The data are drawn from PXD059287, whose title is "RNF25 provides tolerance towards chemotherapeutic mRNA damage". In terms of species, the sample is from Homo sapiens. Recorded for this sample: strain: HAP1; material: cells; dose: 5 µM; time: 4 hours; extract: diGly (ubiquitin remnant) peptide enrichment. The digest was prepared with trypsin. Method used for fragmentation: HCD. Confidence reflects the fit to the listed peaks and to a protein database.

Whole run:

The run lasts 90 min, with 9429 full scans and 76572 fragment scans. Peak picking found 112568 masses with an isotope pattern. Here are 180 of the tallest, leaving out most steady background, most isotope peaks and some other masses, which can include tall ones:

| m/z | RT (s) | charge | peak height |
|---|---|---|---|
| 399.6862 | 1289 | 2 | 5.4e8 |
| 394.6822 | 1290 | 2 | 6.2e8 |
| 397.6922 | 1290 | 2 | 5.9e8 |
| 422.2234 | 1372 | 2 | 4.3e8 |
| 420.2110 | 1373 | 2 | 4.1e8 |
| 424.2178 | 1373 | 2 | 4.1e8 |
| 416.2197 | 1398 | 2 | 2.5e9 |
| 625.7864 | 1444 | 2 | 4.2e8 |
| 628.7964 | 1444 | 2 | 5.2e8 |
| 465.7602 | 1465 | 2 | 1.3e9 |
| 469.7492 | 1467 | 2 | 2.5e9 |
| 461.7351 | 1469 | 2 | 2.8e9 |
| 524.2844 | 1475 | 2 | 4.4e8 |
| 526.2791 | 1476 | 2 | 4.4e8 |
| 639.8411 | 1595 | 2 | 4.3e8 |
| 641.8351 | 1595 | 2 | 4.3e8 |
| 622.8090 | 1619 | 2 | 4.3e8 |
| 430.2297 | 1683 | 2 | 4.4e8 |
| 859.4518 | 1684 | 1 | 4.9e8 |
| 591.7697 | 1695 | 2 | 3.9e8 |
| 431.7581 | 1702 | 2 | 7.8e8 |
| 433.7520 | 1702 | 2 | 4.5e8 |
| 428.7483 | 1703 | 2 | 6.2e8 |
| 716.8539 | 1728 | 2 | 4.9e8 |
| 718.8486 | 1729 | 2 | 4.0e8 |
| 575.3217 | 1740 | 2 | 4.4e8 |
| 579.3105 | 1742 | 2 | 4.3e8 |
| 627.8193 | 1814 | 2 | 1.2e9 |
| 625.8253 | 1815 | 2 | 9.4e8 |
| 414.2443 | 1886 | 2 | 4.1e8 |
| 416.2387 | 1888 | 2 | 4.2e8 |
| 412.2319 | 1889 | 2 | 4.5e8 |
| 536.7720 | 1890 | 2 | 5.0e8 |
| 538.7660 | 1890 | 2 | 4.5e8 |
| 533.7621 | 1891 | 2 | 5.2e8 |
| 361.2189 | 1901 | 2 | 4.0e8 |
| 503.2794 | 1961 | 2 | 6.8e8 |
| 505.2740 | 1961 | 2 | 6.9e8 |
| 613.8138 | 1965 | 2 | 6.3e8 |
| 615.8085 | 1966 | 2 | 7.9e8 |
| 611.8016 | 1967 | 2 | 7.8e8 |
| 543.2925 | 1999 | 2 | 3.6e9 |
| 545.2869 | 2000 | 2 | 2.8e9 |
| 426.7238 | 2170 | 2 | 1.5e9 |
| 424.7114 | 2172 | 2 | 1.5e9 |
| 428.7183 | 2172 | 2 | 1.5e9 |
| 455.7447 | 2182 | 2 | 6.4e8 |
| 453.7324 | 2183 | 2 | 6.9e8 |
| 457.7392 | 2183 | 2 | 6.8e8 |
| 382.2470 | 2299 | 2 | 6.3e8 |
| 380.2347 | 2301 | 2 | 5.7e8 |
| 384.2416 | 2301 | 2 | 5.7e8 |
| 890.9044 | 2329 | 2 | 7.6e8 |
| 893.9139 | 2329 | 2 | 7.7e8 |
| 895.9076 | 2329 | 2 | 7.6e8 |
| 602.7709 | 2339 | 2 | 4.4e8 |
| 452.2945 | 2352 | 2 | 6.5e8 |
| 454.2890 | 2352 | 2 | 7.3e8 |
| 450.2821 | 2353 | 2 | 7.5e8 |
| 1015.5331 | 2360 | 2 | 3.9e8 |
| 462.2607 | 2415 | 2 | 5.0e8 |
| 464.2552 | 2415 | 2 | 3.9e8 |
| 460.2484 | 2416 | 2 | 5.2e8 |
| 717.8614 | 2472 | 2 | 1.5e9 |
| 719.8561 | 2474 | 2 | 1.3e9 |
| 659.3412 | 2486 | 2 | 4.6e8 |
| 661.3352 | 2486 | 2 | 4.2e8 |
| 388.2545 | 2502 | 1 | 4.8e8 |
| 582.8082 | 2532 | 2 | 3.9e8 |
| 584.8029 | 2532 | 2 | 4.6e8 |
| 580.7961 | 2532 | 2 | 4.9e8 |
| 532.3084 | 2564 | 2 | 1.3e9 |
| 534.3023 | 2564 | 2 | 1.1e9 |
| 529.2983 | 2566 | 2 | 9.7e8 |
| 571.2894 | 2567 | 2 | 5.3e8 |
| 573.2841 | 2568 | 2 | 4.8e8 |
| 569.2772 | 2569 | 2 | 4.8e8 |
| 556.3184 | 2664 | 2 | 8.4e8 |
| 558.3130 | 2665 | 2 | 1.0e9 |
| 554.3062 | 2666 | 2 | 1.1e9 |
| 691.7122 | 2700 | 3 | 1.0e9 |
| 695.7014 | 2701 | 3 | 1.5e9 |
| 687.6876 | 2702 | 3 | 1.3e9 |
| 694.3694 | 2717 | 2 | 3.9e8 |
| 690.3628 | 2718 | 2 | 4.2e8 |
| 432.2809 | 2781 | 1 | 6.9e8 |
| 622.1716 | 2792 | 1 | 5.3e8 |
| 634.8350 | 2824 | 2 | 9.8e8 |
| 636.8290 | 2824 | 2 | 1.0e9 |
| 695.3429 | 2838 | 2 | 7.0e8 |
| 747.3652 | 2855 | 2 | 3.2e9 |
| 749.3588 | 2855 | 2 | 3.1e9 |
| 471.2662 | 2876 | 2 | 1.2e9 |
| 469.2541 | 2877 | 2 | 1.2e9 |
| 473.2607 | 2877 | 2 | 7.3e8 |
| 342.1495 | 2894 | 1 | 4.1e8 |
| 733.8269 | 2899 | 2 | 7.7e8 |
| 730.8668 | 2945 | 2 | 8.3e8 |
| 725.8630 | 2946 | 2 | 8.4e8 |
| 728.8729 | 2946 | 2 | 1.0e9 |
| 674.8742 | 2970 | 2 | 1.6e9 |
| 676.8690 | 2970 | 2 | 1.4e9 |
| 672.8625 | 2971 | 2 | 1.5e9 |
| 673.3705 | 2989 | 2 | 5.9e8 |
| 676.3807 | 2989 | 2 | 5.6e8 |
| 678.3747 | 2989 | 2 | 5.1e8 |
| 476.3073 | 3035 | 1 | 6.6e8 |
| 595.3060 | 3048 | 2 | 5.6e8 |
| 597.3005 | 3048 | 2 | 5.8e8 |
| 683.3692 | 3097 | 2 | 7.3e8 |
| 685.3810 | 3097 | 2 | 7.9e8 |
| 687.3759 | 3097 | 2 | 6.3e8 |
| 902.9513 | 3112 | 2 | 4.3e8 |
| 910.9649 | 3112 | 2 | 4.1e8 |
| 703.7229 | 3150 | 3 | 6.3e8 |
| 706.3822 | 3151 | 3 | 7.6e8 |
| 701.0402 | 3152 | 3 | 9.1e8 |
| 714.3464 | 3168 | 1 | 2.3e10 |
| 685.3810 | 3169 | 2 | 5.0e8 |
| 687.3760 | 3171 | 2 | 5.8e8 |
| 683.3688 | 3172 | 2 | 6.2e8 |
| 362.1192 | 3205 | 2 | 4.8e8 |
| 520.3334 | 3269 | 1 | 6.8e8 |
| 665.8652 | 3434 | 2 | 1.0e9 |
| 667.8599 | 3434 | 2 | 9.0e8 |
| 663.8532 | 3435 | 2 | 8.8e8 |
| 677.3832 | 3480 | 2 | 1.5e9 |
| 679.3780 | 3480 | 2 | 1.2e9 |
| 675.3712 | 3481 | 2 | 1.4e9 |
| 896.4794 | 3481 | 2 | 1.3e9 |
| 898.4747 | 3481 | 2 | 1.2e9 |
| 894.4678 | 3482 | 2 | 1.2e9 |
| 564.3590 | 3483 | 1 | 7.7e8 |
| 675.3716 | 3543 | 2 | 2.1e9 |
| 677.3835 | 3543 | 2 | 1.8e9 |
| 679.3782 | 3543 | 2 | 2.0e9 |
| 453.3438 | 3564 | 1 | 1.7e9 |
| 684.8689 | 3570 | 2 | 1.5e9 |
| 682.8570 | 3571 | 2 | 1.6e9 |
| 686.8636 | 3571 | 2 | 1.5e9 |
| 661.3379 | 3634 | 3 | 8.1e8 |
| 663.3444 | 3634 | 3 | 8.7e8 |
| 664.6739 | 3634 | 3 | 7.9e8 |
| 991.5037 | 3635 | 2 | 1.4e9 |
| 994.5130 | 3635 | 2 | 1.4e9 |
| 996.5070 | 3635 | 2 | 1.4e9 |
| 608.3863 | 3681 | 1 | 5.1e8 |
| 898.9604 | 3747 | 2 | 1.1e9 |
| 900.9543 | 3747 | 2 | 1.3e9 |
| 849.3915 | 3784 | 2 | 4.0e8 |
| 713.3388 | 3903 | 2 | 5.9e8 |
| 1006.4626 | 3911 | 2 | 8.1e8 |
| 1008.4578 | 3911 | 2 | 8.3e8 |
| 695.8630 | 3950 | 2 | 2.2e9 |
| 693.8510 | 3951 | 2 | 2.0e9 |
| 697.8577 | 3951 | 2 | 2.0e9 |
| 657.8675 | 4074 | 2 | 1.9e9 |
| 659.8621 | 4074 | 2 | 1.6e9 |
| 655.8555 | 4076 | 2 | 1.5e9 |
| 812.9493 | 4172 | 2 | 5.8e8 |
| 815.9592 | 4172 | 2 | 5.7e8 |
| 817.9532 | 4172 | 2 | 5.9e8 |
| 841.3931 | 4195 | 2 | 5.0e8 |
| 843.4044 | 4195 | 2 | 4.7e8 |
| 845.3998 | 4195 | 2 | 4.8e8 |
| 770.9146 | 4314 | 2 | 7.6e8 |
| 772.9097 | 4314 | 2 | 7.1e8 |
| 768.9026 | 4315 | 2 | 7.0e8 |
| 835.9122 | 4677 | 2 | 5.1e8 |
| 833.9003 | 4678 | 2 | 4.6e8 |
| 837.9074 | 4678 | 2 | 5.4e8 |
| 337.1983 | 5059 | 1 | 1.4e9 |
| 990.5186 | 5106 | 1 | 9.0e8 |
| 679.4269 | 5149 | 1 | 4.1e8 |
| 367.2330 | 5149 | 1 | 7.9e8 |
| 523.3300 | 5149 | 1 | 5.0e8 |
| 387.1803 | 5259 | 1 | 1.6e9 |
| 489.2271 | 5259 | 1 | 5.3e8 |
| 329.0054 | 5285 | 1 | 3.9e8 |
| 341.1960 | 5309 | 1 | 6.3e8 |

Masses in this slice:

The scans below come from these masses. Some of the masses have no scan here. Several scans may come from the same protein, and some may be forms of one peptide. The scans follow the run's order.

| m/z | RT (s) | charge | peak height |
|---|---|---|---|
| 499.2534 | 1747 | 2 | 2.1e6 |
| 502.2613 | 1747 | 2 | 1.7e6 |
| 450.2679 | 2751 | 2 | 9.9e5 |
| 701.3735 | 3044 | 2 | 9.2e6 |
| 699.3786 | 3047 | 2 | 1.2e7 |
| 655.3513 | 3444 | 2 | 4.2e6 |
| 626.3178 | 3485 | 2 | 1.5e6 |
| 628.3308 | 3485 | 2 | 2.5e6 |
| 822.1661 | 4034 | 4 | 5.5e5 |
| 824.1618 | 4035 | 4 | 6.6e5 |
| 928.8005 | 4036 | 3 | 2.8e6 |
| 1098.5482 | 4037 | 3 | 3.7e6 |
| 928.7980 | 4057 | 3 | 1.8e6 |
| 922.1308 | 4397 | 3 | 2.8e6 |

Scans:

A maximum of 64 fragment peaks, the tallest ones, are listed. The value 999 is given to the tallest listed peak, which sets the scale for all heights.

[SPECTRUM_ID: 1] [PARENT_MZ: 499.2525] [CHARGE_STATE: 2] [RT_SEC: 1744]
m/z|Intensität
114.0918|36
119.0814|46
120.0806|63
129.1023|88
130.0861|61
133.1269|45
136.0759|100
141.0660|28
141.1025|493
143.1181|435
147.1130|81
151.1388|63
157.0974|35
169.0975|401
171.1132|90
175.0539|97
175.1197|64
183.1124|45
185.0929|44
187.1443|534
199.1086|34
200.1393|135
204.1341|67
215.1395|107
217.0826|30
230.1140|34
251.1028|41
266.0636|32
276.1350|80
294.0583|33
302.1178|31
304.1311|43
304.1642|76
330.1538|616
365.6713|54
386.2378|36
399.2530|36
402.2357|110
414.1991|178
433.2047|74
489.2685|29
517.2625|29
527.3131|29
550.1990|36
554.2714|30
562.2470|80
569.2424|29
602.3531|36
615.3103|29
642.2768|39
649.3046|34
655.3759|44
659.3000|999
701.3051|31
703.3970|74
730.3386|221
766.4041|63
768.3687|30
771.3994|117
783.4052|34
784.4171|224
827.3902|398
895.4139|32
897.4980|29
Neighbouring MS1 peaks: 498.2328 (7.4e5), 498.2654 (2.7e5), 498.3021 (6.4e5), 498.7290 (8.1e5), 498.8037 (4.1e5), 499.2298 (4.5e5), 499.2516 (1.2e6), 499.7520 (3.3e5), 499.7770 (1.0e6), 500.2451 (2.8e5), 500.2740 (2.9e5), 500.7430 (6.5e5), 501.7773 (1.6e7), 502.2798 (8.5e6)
Best hit: GIPAPEEER - very strong
From: Activator of 90 kDa heat shock protein ATPase homolog 1 (AHSA1, O95433)
Annotated peaks:
| m/z | ion |
|---|---|
| 141.1025 | int. PA-CO |
| 143.1181 | a2 |
| 169.0975 | int. PA |
| 171.1132 | b2 |
| 175.1197 | y1 |
| 304.1642 | y2 |
| 330.1538 | y5(2+) |
| 365.6713 | y6(2+) |
| 414.1991 | y7(2+) |
| 433.2047 | y3 |
| 562.2470 | y4 |
| 642.2768 | y5-NH3 |
| 659.3000 | y5 |
| 730.3386 | y6 |
| 827.3902 | y7 |

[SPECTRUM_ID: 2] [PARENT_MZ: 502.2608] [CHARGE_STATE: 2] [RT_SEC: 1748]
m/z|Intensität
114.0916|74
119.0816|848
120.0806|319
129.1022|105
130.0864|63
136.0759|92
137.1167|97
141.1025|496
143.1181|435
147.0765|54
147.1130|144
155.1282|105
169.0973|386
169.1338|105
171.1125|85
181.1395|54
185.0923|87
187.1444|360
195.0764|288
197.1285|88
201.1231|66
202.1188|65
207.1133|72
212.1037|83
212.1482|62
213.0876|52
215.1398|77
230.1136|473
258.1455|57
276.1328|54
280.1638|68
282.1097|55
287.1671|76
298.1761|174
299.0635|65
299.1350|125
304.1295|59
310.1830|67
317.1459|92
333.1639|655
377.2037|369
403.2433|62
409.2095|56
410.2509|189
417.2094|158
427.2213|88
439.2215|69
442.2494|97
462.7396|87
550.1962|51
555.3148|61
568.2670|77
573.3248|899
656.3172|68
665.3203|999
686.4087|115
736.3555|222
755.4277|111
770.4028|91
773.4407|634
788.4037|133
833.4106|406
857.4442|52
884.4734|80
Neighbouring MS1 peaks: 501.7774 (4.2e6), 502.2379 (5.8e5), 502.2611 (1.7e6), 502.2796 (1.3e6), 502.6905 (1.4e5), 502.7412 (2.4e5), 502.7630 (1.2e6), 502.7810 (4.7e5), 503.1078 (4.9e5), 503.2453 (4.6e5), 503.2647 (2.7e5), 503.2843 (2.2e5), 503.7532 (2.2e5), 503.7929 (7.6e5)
Relative to scan 1, this peptide measures about 6.02 Da heavier. Shared peaks include scan 1's b2. Shifted by that mass: scan 1's y1 to 181.1395, y2 to 310.1830, y3 to 439.2215, y4 to 568.2670, y5 to 665.3203.
Best hit: GIPAPEEER(+6) - very strong
From: Activator of 90 kDa heat shock protein ATPase homolog 1 (AHSA1, O95433)
Annotated peaks:
| m/z | ion |
|---|---|
| 143.1181 | a2 |
| 171.1125 | b2 |
| 181.1395 | y1 |
| 310.1830 | y2 |
| 333.1639 | y5(2+) |
| 417.2094 | y7(2+) |
| 439.2215 | y3 |
| 568.2670 | y4 |
| 665.3203 | y5 |
| 736.3555 | y6 |
| 833.4106 | y7 |

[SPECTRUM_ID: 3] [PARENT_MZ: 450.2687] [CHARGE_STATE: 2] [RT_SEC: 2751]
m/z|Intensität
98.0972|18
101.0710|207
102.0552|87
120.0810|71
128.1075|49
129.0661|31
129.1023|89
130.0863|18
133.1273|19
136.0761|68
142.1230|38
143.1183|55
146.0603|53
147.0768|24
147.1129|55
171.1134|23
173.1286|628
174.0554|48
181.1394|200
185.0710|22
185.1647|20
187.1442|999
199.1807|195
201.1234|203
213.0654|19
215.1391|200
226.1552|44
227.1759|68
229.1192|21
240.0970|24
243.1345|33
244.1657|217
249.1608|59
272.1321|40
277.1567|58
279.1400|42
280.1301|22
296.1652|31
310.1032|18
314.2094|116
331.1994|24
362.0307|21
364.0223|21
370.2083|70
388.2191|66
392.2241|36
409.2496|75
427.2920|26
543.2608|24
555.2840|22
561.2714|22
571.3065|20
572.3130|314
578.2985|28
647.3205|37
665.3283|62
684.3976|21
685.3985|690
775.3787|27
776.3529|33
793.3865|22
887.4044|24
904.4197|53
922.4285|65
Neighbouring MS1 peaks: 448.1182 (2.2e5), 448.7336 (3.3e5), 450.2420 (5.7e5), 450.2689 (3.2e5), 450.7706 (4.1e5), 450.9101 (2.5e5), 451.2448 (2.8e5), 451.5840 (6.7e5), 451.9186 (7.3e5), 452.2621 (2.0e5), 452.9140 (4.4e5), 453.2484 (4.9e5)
Best hit: TIIYLDR(+6) - very strong
From: Midasin (MDN1, Q9NU22)
Annotated peaks:
| m/z | ion |
|---|---|
| 136.0761 | immonium Y |
| 181.1394 | y1 |
| 187.1442 | a2 |
| 199.1807 | int. II-CO |
| 201.1234 | int. LD-CO |
| 215.1391 | b2 |
| 227.1759 | int. II |
| 229.1192 | int. LD |
| 249.1608 | int. IY-CO |
| 277.1567 | int. IY |
| 279.1400 | y2-NH3 |
| 296.1652 | y2 |
| 392.2241 | y3-NH3 |
| 409.2496 | y3 |
| 555.2840 | y4-NH3 |
| 572.3130 | y4 |
| 685.3985 | y5 |

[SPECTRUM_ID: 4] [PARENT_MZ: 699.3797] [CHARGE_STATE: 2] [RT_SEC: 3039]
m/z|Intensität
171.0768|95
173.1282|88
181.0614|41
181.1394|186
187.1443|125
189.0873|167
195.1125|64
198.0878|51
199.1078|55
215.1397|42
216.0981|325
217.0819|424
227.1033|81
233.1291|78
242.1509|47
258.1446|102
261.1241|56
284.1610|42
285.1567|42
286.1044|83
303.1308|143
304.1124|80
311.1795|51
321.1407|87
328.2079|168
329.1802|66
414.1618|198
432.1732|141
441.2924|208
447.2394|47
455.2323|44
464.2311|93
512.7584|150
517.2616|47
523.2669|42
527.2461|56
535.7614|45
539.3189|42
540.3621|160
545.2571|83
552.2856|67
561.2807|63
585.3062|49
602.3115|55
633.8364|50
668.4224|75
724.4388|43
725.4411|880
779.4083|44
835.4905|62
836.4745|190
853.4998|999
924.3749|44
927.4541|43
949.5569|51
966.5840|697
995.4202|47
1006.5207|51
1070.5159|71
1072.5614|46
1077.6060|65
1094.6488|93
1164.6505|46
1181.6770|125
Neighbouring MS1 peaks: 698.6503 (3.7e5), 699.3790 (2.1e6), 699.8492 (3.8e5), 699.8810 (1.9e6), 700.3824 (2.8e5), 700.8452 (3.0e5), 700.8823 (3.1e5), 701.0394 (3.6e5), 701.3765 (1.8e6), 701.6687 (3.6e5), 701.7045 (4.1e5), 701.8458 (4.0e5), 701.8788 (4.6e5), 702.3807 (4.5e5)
Best hit: TDSQLQGQVLFR(+6) - very strong
From: Midasin (MDN1, Q9NU22)
Annotated peaks:
| m/z | ion |
|---|---|
| 181.1394 | y1 |
| 189.0873 | a2 |
| 198.0878 | int. SQ-H2O |
| 216.0981 | int. SQ |
| 217.0819 | b2 |
| 242.1509 | int. QL |
| 285.1567 | int. GQV |
| 286.1044 | b3-H2O |
| 304.1124 | b3 |
| 311.1795 | y2-NH3 |
| 328.2079 | y2 |
| 329.1802 | int. SQL |
| 414.1618 | b4-H2O |
| 432.1732 | b4 |
| 441.2924 | y3 |
| 517.2616 | a5 |
| 527.2461 | b5-H2O |
| 540.3621 | y4 |
| 545.2571 | b5 |
| 668.4224 | y5 |
| 725.4411 | y6 |
| 836.4745 | y7-NH3 |
| 853.4998 | y7 |
| 949.5569 | y8-NH3 |
| 966.5840 | y8 |
| 1094.6488 | y9 |
| 1164.6505 | y10-NH3 |
| 1181.6770 | y10 |

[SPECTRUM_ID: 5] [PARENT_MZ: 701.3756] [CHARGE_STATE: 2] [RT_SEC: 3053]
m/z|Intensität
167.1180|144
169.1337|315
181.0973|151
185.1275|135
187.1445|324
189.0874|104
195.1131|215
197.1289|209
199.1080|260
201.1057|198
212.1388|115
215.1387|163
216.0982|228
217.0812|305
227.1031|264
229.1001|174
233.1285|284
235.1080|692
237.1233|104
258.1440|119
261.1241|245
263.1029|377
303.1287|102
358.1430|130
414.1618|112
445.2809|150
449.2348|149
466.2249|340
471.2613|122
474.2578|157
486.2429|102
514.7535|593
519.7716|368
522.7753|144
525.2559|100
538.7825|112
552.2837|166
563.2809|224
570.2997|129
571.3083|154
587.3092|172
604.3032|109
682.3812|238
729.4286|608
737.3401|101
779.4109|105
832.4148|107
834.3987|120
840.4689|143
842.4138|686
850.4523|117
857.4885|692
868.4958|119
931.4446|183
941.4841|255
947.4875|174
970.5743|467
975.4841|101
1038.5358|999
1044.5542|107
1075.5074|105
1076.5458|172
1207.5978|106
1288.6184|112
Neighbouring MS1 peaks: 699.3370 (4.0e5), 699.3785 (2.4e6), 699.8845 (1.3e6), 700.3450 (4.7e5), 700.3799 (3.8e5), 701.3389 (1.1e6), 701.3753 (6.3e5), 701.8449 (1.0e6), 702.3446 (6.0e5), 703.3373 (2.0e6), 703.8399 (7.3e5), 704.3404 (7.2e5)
Relative to scan 4, this peptide measures about 3.99 Da heavier. Recurring here: that scan's b2. Moved by the same mass: that scan's y1 to 185.1275, y3 to 445.2809, y6 to 729.4286, y7 to 857.4885, y8 to 970.5743.
Best hit: TDSQLQGQVLFR(+10) - very strong
From: Midasin (MDN1, Q9NU22)
Annotated peaks:
| m/z | ion |
|---|---|
| 167.1180 | y1-H2O |
| 185.1275 | y1 |
| 189.0874 | a2 |
| 217.0812 | b2 |
| 414.1618 | b4-H2O |
| 445.2809 | y3 |
| 729.4286 | y6 |
| 840.4689 | y7-NH3 |
| 857.4885 | y7 |
| 970.5743 | y8 |

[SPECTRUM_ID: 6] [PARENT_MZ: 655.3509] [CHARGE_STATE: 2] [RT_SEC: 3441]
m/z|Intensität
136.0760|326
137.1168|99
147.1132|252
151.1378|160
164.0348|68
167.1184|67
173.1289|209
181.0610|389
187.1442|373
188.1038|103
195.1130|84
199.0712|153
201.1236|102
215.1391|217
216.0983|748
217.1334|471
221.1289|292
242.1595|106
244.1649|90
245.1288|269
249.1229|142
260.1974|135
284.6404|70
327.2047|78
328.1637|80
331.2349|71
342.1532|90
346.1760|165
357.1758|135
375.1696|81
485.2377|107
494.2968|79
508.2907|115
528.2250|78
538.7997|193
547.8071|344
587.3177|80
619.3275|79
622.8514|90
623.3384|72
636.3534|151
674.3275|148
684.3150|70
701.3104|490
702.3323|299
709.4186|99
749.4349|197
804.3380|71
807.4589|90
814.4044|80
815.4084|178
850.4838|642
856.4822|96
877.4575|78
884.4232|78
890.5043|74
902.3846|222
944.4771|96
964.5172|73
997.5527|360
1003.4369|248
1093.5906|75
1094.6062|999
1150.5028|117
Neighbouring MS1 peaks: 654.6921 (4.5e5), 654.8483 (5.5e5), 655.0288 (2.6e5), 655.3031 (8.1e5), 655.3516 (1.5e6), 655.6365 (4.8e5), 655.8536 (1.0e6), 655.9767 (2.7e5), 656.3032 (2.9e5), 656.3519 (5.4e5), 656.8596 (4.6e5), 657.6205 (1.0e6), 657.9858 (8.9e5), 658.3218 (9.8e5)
Best hit: SQPFTLQDLEK(+4) - very strong
From: Midasin (MDN1, Q9NU22)
Annotated peaks:
| m/z | ion |
|---|---|
| 151.1378 | y1 |
| 188.1038 | a2 |
| 199.0712 | b2-NH3 |
| 216.0983 | b2 |
| 328.1637 | int. PFT-H2O |
| 346.1760 | int. PFT |
| 357.1758 | int. LQD |
| 508.2907 | y4 |
| 538.7997 | y9-H2O(2+) |
| 547.8071 | y9(2+) |
| 587.3177 | int. PFTLQ |
| 619.3275 | y5-NH3 |
| 636.3534 | y5 |
| 749.4349 | y6 |
| 850.4838 | y7 |
| 997.5527 | y8 |
| 1094.6062 | y9 |

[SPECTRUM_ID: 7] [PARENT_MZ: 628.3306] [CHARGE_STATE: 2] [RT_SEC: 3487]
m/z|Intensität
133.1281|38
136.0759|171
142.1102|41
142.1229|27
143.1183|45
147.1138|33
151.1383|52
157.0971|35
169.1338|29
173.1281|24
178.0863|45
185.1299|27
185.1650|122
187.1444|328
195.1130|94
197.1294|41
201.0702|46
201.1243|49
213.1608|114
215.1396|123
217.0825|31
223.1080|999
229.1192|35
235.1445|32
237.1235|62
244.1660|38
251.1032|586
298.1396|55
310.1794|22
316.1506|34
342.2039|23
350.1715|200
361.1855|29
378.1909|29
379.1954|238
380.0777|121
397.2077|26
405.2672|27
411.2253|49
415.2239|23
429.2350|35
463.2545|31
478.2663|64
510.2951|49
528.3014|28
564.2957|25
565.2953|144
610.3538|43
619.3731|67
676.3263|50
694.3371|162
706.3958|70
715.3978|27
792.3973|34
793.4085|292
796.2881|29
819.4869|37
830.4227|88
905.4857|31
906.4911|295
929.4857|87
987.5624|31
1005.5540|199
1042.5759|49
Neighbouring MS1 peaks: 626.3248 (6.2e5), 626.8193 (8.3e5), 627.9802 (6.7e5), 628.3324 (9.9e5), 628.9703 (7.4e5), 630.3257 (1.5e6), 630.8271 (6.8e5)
Best hit: SYVLVESVC[+125.0477]K[+4.0251] - strong
From: Midasin (MDN1, Q9NU22)
Annotated peaks:
| m/z | ion |
|---|---|
| 133.1281 | y1-H2O |
| 136.0759 | immonium Y |
| 151.1383 | y1 |
| 185.1650 | int. VL-CO |
| 201.1243 | int. VE-CO |
| 213.1608 | int. VL |
| 217.0825 | int. ES |
| 223.1080 | a2 |
| 229.1192 | int. VE |
| 251.1032 | b2 |
| 298.1396 | int. VES-H2O |
| 316.1506 | int. VES |
| 342.2039 | int. LVE |
| 350.1715 | b3 |
| 361.1855 | y2-H2O |
| 379.1954 | y2 |
| 397.2077 | y6(2+) |
| 429.2350 | int. LVES |
| 463.2545 | b4 |
| 478.2663 | y3 |
| 565.2953 | y4 |
| 676.3263 | y5-H2O |
| 694.3371 | y5 |
| 793.4085 | y6 |
| 906.4911 | y7 |
| 1005.5540 | y8 |

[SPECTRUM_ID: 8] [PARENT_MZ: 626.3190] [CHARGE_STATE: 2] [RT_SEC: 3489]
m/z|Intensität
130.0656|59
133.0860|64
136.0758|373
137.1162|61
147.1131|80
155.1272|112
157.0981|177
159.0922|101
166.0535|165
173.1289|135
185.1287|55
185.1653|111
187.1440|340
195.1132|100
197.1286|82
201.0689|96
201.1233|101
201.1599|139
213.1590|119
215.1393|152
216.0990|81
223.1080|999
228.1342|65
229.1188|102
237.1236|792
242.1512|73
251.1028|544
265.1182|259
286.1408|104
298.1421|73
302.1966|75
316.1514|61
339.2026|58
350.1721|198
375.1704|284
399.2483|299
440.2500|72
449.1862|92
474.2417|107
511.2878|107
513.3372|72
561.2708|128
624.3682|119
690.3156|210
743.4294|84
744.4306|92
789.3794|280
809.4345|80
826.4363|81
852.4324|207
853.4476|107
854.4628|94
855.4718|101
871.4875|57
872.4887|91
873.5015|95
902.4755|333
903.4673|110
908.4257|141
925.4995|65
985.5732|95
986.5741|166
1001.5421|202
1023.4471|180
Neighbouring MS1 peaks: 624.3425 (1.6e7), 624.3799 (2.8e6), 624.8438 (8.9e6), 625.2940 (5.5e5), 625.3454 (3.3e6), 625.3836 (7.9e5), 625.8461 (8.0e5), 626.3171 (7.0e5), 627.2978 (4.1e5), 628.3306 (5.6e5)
Against scan 7, the neutral mass is about 4.02 Da lighter. Recurring here: that scan's b2 and b3. Moved by the same mass: that scan's y1 to 147.1131, y2 to 375.1704, y3 to 474.2417, y4 to 561.2708, y5 to 690.3156.
Best hit: SYVLVESVC[+125.0477]K - strong
From: Midasin (MDN1, Q9NU22)
Annotated peaks:
| m/z | ion |
|---|---|
| 136.0758 | immonium Y |
| 147.1131 | y1 |
| 223.1080 | a2 |
| 251.1028 | b2 |
| 298.1421 | int. VES-H2O |
| 316.1514 | int. VES |
| 350.1721 | b3 |
| 375.1704 | y2 |
| 474.2417 | y3 |
| 561.2708 | y4 |
| 690.3156 | y5 |
| 789.3794 | y6 |
| 902.4755 | y7 |
| 1001.5421 | y8 |

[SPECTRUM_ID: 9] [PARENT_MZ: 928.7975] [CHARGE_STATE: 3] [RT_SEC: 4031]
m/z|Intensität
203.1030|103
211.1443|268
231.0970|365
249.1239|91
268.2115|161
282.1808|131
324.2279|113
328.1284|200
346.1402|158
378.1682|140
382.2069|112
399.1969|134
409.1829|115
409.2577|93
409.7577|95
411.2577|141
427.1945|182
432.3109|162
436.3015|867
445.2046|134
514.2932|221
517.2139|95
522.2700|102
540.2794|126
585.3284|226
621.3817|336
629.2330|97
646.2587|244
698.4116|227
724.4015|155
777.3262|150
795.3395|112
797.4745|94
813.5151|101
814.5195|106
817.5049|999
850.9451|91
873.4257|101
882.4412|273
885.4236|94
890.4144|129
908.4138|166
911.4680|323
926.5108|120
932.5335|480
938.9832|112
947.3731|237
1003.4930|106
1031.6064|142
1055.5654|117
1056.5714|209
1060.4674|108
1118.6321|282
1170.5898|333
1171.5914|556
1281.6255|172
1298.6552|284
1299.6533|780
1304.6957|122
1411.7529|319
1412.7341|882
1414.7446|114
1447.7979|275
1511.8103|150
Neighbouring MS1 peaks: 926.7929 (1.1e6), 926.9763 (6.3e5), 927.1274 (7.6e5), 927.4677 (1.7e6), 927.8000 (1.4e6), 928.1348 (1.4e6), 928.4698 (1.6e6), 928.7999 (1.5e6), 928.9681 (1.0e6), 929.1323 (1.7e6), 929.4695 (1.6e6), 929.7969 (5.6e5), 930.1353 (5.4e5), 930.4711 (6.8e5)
Best hit: TEFTQGMILPTM(ox)NGESVDPVGQPALK(+8) - very strong
From: Activator of 90 kDa heat shock protein ATPase homolog 1 (AHSA1, O95433)
Annotated peaks:
| m/z | ion |
|---|---|
| 203.1030 | a2 |
| 231.0970 | b2 |
| 268.2115 | y2 |
| 282.1808 | int. PAL |
| 324.2279 | int. ILP |
| 378.1682 | b3 |
| 382.2069 | int. PVGQ |
| 409.2577 | y8(2+) |
| 409.7577 | y8(2+) isotope |
| 436.3015 | y4 |
| 621.3817 | y6 |
| 777.3262 | b7-H2O |
| 795.3395 | b7 |
| 817.5049 | y8 |
| 873.4257 | y17-H2O(2+) |
| 882.4412 | y17(2+) |
| 890.4144 | b8-H2O |
| 908.4138 | b8 |
| 932.5335 | y9 |
| 938.9832 | y18(2+) |
| 1003.4930 | b9-H2O |
| 1031.6064 | y10 |
| 1118.6321 | y11 |
| 1304.6957 | y13 |

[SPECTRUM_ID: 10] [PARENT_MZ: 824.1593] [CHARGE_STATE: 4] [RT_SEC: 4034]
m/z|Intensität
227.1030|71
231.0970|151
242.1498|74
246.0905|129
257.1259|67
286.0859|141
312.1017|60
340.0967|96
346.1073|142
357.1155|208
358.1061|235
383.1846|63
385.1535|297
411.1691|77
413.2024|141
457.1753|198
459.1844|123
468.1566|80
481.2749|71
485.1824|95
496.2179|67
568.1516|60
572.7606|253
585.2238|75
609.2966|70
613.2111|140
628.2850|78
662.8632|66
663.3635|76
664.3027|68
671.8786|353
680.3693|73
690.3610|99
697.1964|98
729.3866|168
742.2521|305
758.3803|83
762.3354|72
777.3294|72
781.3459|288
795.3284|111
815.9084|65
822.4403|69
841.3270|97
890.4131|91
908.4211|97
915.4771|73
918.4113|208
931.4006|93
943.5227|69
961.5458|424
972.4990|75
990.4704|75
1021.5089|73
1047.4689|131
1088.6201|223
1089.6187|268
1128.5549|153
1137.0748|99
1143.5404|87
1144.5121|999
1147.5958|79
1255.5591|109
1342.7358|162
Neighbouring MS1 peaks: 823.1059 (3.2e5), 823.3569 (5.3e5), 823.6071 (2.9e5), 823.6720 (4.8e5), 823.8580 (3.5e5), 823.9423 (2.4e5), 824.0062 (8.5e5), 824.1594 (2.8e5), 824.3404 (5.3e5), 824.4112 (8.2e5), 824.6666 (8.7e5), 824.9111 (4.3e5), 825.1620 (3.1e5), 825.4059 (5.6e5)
Against scan 9, the neutral mass is about 509.24 Da heavier. The peaks in common include scan 9's b2, b7 and b8. Moved by the same mass, divided by the ion's charge: scan 9's y17(2+) to 1137.0748 (y21(2+) here).
Best hit: TEFTQGMILPTMNGESVDPVGQPALK(+8)TEER(+10) - strong
From: Activator of 90 kDa heat shock protein ATPase homolog 1 (AHSA1, O95433)
Annotated peaks:
| m/z | ion |
|---|---|
| 231.0970 | b2 |
| 481.2749 | y8(2+) |
| 662.8632 | y12-H2O(2+) |
| 663.3635 | y12-NH3(2+) |
| 664.3027 | b6 |
| 671.8786 | y12(2+) |
| 680.3693 | y5 |
| 729.3866 | y13(2+) |
| 758.3803 | y21(3+) |
| 777.3294 | b7-H2O |
| 795.3284 | b7 |
| 822.4403 | y15(2+) |
| 890.4131 | b8-H2O |
| 908.4211 | b8 |
| 915.4771 | y17(2+) |
| 943.5227 | y8-H2O |
| 961.5458 | y8 |
| 972.4990 | y18(2+) |
| 1021.5089 | b9 |
| 1089.6187 | y9 |
| 1128.5549 | y21-NH3(2+) |
| 1137.0748 | y21(2+) |
| 1342.7358 | y12 |

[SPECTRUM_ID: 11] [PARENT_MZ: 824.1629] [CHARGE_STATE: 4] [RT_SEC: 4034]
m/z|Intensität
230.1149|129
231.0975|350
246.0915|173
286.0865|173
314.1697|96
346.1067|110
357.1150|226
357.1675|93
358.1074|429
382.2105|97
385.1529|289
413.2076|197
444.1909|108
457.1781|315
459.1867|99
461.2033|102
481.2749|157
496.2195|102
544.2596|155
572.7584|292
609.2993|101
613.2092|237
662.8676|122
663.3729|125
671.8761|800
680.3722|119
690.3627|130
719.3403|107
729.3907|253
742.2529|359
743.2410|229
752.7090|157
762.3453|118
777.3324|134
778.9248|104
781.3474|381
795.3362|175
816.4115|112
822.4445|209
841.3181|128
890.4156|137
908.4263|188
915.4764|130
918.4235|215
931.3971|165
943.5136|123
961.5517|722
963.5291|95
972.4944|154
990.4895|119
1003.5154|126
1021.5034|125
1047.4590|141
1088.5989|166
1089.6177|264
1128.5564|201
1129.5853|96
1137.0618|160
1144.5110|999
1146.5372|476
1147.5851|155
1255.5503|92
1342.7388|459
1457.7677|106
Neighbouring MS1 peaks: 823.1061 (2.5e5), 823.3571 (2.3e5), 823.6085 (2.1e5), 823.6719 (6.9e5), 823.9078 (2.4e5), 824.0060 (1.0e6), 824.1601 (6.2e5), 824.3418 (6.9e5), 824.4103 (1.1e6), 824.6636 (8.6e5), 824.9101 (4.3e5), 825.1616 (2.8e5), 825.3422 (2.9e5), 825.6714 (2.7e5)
The same precursor as scan 10 and at about the same time. The peaks in common include scan 10's y9, y12, y12(2+), y13(2+), y15(2+), y17(2+), y18(2+) and y21(2+).
Best hit: TEFTQGMILPTMNGESVDPVGQPALK(+8)TEER(+10) - very strong
From: Activator of 90 kDa heat shock protein ATPase homolog 1 (AHSA1, O95433)
Annotated peaks:
| m/z | ion |
|---|---|
| 230.1149 | int. TQ |
| 231.0975 | b2 |
| 246.0915 | int. MN |
| 314.1697 | y2 |
| 382.2105 | int. PVGQ |
| 444.1909 | int. PTMN |
| 461.2033 | b4-H2O |
| 481.2749 | y8(2+) |
| 544.2596 | y4 |
| 662.8676 | y12-H2O(2+) |
| 663.3729 | y12-NH3(2+) |
| 671.8761 | y12(2+) |
| 680.3722 | y5 |
| 729.3907 | y13(2+) |
| 777.3324 | b7-H2O |
| 778.9248 | y14(2+) |
| 795.3362 | b7 |
| 822.4445 | y15(2+) |
| 890.4156 | b8-H2O |
| 908.4263 | b8 |
| 915.4764 | y17(2+) |
| 961.5517 | y8 |
| 972.4944 | y18(2+) |
| 1021.5034 | b9 |
| 1089.6177 | y9 |
| 1128.5564 | y21-NH3(2+) |
| 1129.5853 | y10-NH3 |
| 1137.0618 | y21(2+) |
| 1342.7388 | y12 |
| 1457.7677 | y13 |

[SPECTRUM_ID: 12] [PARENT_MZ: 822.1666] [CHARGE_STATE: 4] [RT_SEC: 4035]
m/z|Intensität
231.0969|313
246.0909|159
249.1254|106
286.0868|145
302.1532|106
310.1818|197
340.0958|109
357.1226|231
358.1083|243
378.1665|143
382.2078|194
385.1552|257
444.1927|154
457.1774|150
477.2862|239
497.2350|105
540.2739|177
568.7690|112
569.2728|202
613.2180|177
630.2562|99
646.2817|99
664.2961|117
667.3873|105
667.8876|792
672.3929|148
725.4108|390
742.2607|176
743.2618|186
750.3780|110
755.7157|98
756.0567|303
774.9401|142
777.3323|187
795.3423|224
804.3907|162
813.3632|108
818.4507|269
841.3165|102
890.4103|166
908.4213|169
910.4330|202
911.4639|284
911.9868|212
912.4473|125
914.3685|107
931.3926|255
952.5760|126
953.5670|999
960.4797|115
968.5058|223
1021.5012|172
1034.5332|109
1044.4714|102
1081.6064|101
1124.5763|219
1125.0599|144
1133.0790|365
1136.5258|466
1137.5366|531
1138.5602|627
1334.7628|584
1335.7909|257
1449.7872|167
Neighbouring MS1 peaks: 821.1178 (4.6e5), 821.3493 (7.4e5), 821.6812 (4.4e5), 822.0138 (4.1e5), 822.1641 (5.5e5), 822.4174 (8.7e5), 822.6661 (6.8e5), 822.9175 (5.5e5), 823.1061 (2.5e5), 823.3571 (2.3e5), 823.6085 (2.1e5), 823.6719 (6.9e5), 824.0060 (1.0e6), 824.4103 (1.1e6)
Compared with scan 10, this peptide measures about 7.97 Da lighter. Shared peaks include that scan's b2, b6, b7, b8 and b9. Moved by the same mass, divided by the ion's charge: scan 10's y5 to 672.3929, y8 to 953.5670, y8(2+) to 477.2862, y12 to 1334.7628, y12(2+) to 667.8876.
Best hit: TEFTQGMILPTMNGESVDPVGQPALK(+4)TEER(+6) - very strong
From: Activator of 90 kDa heat shock protein ATPase homolog 1 (AHSA1, O95433)
Annotated peaks:
| m/z | ion |
|---|---|
| 231.0969 | b2 |
| 246.0909 | int. MN |
| 249.1254 | int. FT |
| 302.1532 | int. GMI |
| 310.1818 | y2 |
| 378.1665 | b3 |
| 382.2078 | int. PVGQ |
| 444.1927 | int. PTMN |
| 477.2862 | y8(2+) |
| 540.2739 | y4 |
| 630.2562 | int. PTMNGE |
| 646.2817 | b6-H2O |
| 664.2961 | b6 |
| 667.8876 | y12(2+) |
| 672.3929 | y5 |
| 725.4108 | y13(2+) |
| 755.7157 | y21(3+) |
| 774.9401 | y14(2+) |
| 777.3323 | b7-H2O |
| 795.3423 | b7 |
| 818.4507 | y15(2+) |
| 890.4103 | b8-H2O |
| 908.4213 | b8 |
| 953.5670 | y8 |
| 968.5058 | y18(2+) |
| 1021.5012 | b9 |
| 1124.5763 | y21-NH3(2+) |
| 1133.0790 | y21(2+) |
| 1334.7628 | y12 |
| 1449.7872 | y13 |

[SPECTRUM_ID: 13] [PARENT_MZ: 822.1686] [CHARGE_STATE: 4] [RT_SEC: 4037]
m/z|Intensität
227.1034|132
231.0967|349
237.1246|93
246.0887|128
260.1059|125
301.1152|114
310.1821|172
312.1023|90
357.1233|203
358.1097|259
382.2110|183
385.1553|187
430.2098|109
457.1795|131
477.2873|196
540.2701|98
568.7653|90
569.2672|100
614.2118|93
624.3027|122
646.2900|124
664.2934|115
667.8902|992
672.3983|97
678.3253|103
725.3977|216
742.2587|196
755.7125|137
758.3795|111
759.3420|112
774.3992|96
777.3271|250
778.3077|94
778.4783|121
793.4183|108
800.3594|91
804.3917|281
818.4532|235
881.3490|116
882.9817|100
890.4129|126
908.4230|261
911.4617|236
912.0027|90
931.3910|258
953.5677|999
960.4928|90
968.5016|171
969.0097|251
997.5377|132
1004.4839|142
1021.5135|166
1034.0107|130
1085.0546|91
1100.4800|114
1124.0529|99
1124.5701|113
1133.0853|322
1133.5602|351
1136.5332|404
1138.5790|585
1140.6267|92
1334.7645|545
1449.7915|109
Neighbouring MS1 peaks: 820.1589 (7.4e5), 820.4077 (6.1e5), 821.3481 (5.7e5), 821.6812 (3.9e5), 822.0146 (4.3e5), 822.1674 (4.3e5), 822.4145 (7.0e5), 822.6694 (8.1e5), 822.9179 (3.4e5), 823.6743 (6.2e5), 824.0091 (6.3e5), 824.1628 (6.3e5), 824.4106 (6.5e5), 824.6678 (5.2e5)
Same precursor as scan 12 and at about the same time. Shared peaks include scan 12's y12, y12(2+), y13, y13(2+), y15(2+), y18(2+), y21(2+) and y21(3+).
Best hit: TEFTQGMILPTMNGESVDPVGQPALK(+4)TEER(+6) - strong
From: Activator of 90 kDa heat shock protein ATPase homolog 1 (AHSA1, O95433)
Annotated peaks:
| m/z | ion |
|---|---|
| 231.0967 | b2 |
| 246.0887 | int. MN |
| 301.1152 | int. NGE |
| 310.1821 | y2 |
| 382.2110 | int. PVGQ |
| 430.2098 | int. QGMI |
| 477.2873 | y8(2+) |
| 540.2701 | y4 |
| 646.2900 | b6-H2O |
| 664.2934 | b6 |
| 667.8902 | y12(2+) |
| 672.3983 | y5 |
| 725.3977 | y13(2+) |
| 755.7125 | y21(3+) |
| 777.3271 | b7-H2O |
| 778.3077 | b7-NH3 |
| 793.4183 | y22(3+) |
| 818.4532 | y15(2+) |
| 882.9817 | y16(2+) |
| 890.4129 | b8-H2O |
| 908.4230 | b8 |
| 953.5677 | y8 |
| 968.5016 | y18(2+) |
| 969.0097 | y18(2+) isotope |
| 1004.4839 | b9-NH3 |
| 1021.5135 | b9 |
| 1034.0107 | y19(2+) |
| 1124.0529 | y21-H2O(2+) |
| 1124.5701 | y21-NH3(2+) |
| 1133.0853 | y21(2+) |
| 1334.7645 | y12 |
| 1449.7915 | y13 |

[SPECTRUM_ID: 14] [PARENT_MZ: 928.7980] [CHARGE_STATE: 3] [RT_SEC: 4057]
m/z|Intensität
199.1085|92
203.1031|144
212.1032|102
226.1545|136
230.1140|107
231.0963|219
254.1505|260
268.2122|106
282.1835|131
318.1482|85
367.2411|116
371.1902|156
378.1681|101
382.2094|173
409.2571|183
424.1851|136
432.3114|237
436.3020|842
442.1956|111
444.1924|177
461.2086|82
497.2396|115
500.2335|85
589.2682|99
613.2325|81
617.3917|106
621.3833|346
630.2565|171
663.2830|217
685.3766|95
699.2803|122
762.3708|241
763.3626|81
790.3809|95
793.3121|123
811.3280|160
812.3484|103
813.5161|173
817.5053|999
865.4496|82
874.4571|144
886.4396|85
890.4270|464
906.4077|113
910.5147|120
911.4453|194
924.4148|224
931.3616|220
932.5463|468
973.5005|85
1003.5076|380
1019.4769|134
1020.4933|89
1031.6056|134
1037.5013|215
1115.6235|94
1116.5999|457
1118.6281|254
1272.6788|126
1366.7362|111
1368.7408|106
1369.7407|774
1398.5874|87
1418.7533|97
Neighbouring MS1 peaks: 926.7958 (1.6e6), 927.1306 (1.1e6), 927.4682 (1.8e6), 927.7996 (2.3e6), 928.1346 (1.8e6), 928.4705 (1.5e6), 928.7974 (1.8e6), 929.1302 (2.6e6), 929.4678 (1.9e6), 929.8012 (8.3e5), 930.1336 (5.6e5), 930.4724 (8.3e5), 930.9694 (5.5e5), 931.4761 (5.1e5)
Same precursor as scan 9 and at about the same time. A modification may sit on another residue here, which would move the fragments between the two sites. Shared peaks include that scan's y2, y4, y6, y8, y8(2+), y9, y10 and y11.
Best hit: TEFTQGM(ox)ILPTMNGESVDPVGQPALK(+8) - very strong
From: Activator of 90 kDa heat shock protein ATPase homolog 1 (AHSA1, O95433)
Annotated peaks:
| m/z | ion |
|---|---|
| 199.1085 | int. PT |
| 203.1031 | a2 |
| 212.1032 | int. TQ-H2O |
| 230.1140 | int. TQ |
| 231.0963 | b2 |
| 254.1505 | int. PVG |
| 268.2122 | y2 |
| 282.1835 | int. PAL |
| 318.1482 | int. GM(ox)I |
| 378.1681 | b3 |
| 382.2094 | int. PVGQ |
| 409.2571 | y8(2+) |
| 436.3020 | y4 |
| 444.1924 | int. PTMN |
| 461.2086 | b4-H2O |
| 589.2682 | b5-H2O |
| 621.3833 | y6 |
| 630.2565 | int. PTMNGE |
| 793.3121 | b7-H2O |
| 811.3280 | b7 |
| 817.5053 | y8 |
| 865.4496 | y17-H2O(2+) |
| 874.4571 | y17(2+) |
| 906.4077 | b8-H2O |
| 924.4148 | b8 |
| 932.5463 | y9 |
| 973.5005 | b9-CH4SO |
| 1019.4769 | b9-H2O |
| 1031.6056 | y10 |
| 1037.5013 | b9 |
| 1118.6281 | y11 |
| 1418.7533 | y14 |

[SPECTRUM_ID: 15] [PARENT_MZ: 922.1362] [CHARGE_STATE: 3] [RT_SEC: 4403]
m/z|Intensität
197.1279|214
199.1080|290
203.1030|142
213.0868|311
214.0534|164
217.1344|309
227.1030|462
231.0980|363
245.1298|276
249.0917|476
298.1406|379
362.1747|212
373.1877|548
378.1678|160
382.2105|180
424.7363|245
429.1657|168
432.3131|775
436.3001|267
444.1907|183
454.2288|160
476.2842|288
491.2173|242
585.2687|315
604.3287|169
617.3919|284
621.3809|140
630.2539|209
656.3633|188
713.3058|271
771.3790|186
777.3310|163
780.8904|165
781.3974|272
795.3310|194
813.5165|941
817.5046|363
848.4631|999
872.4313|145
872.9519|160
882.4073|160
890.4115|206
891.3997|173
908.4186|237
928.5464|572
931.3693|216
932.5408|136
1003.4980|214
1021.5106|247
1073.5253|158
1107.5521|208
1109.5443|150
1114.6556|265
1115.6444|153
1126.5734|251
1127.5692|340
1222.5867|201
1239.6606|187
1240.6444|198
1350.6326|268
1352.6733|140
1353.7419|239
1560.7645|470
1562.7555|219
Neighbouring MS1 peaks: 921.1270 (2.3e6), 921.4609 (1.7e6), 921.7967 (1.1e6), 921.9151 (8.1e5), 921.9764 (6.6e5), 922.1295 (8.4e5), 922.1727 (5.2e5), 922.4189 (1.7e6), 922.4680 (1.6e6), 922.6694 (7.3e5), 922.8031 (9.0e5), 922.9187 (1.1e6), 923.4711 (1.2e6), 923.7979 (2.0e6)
Against scan 12, this peptide measures about 521.25 Da lighter. Recurring here: that scan's b2, b3, b7, b8 and b9. Moved by the same mass: scan 12's y8 to 432.3131 (y4 here), y12 to 813.5165 (y8 here), y13 to 928.5464 (y9 here).
Best hit: TEFTQGMILPTMNGESVDPVGQPALK(+4) - strong
From: Activator of 90 kDa heat shock protein ATPase homolog 1 (AHSA1, O95433)
Annotated peaks:
| m/z | ion |
|---|---|
| 203.1030 | a2 |
| 213.0868 | b2-H2O |
| 231.0980 | b2 |
| 378.1678 | b3 |
| 382.2105 | int. PVGQ |
| 432.3131 | y4 |
| 444.1907 | int. PTMN |
| 617.3919 | y6 |
| 630.2539 | int. PTMNGE |
| 777.3310 | b7-H2O |
| 795.3310 | b7 |
| 813.5165 | y8 |
| 872.4313 | y17(2+) |
| 890.4115 | b8-H2O |
| 891.3997 | b8-NH3 |
| 908.4186 | b8 |
| 928.5464 | y9 |
| 1003.4980 | b9-H2O |
| 1021.5106 | b9 |
| 1114.6556 | y11 |
| 1350.6326 | b12 |

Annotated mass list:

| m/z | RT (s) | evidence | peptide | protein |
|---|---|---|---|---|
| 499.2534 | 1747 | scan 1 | GIPAPEEER | AHSA1 |
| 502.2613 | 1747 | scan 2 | GIPAPEEER(+6) | AHSA1 |
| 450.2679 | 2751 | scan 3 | TIIYLDR(+6) | MDN1 |
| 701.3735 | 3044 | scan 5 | TDSQLQGQVLFR(+10) | MDN1 |
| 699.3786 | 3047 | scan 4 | TDSQLQGQVLFR(+6) | MDN1 |
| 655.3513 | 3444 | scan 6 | SQPFTLQDLEK(+4) | MDN1 |
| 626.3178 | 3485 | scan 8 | SYVLVESVC[+125.0477]K | MDN1 |
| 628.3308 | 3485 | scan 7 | SYVLVESVC[+125.0477]K[+4.0251] | MDN1 |
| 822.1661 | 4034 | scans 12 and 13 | TEFTQGMILPTMNGESVDPVGQPALK(+4)TEER(+6) | AHSA1 |
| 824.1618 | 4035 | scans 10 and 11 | TEFTQGMILPTMNGESVDPVGQPALK(+8)TEER(+10) | AHSA1 |
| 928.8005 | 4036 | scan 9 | TEFTQGMILPTM(ox)NGESVDPVGQPALK(+8) | AHSA1 |
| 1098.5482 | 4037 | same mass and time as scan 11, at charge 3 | TEFTQGMILPTMNGESVDPVGQPALK(+8)TEER(+10) | AHSA1 |
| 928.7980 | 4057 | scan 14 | TEFTQGM(ox)ILPTMNGESVDPVGQPALK(+8) | AHSA1 |
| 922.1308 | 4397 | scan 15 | TEFTQGMILPTMNGESVDPVGQPALK(+4) | AHSA1 |

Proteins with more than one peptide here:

- Scans 1, 2, 9, 10, 11, 12, 13, 14 and 15: 3 peptides of Activator of 90 kDa heat shock protein ATPase homolog 1 (AHSA1, O95433). These scans cover residues 157-186 and 306-314 of its 338 residues.
- Scans 3, 4, 5, 6, 7 and 8: 4 peptides of Midasin (MDN1, Q9NU22). These scans cover residues 301-310, 2478-2488, 2634-2640 and 3130-3141 of its 5596 residues.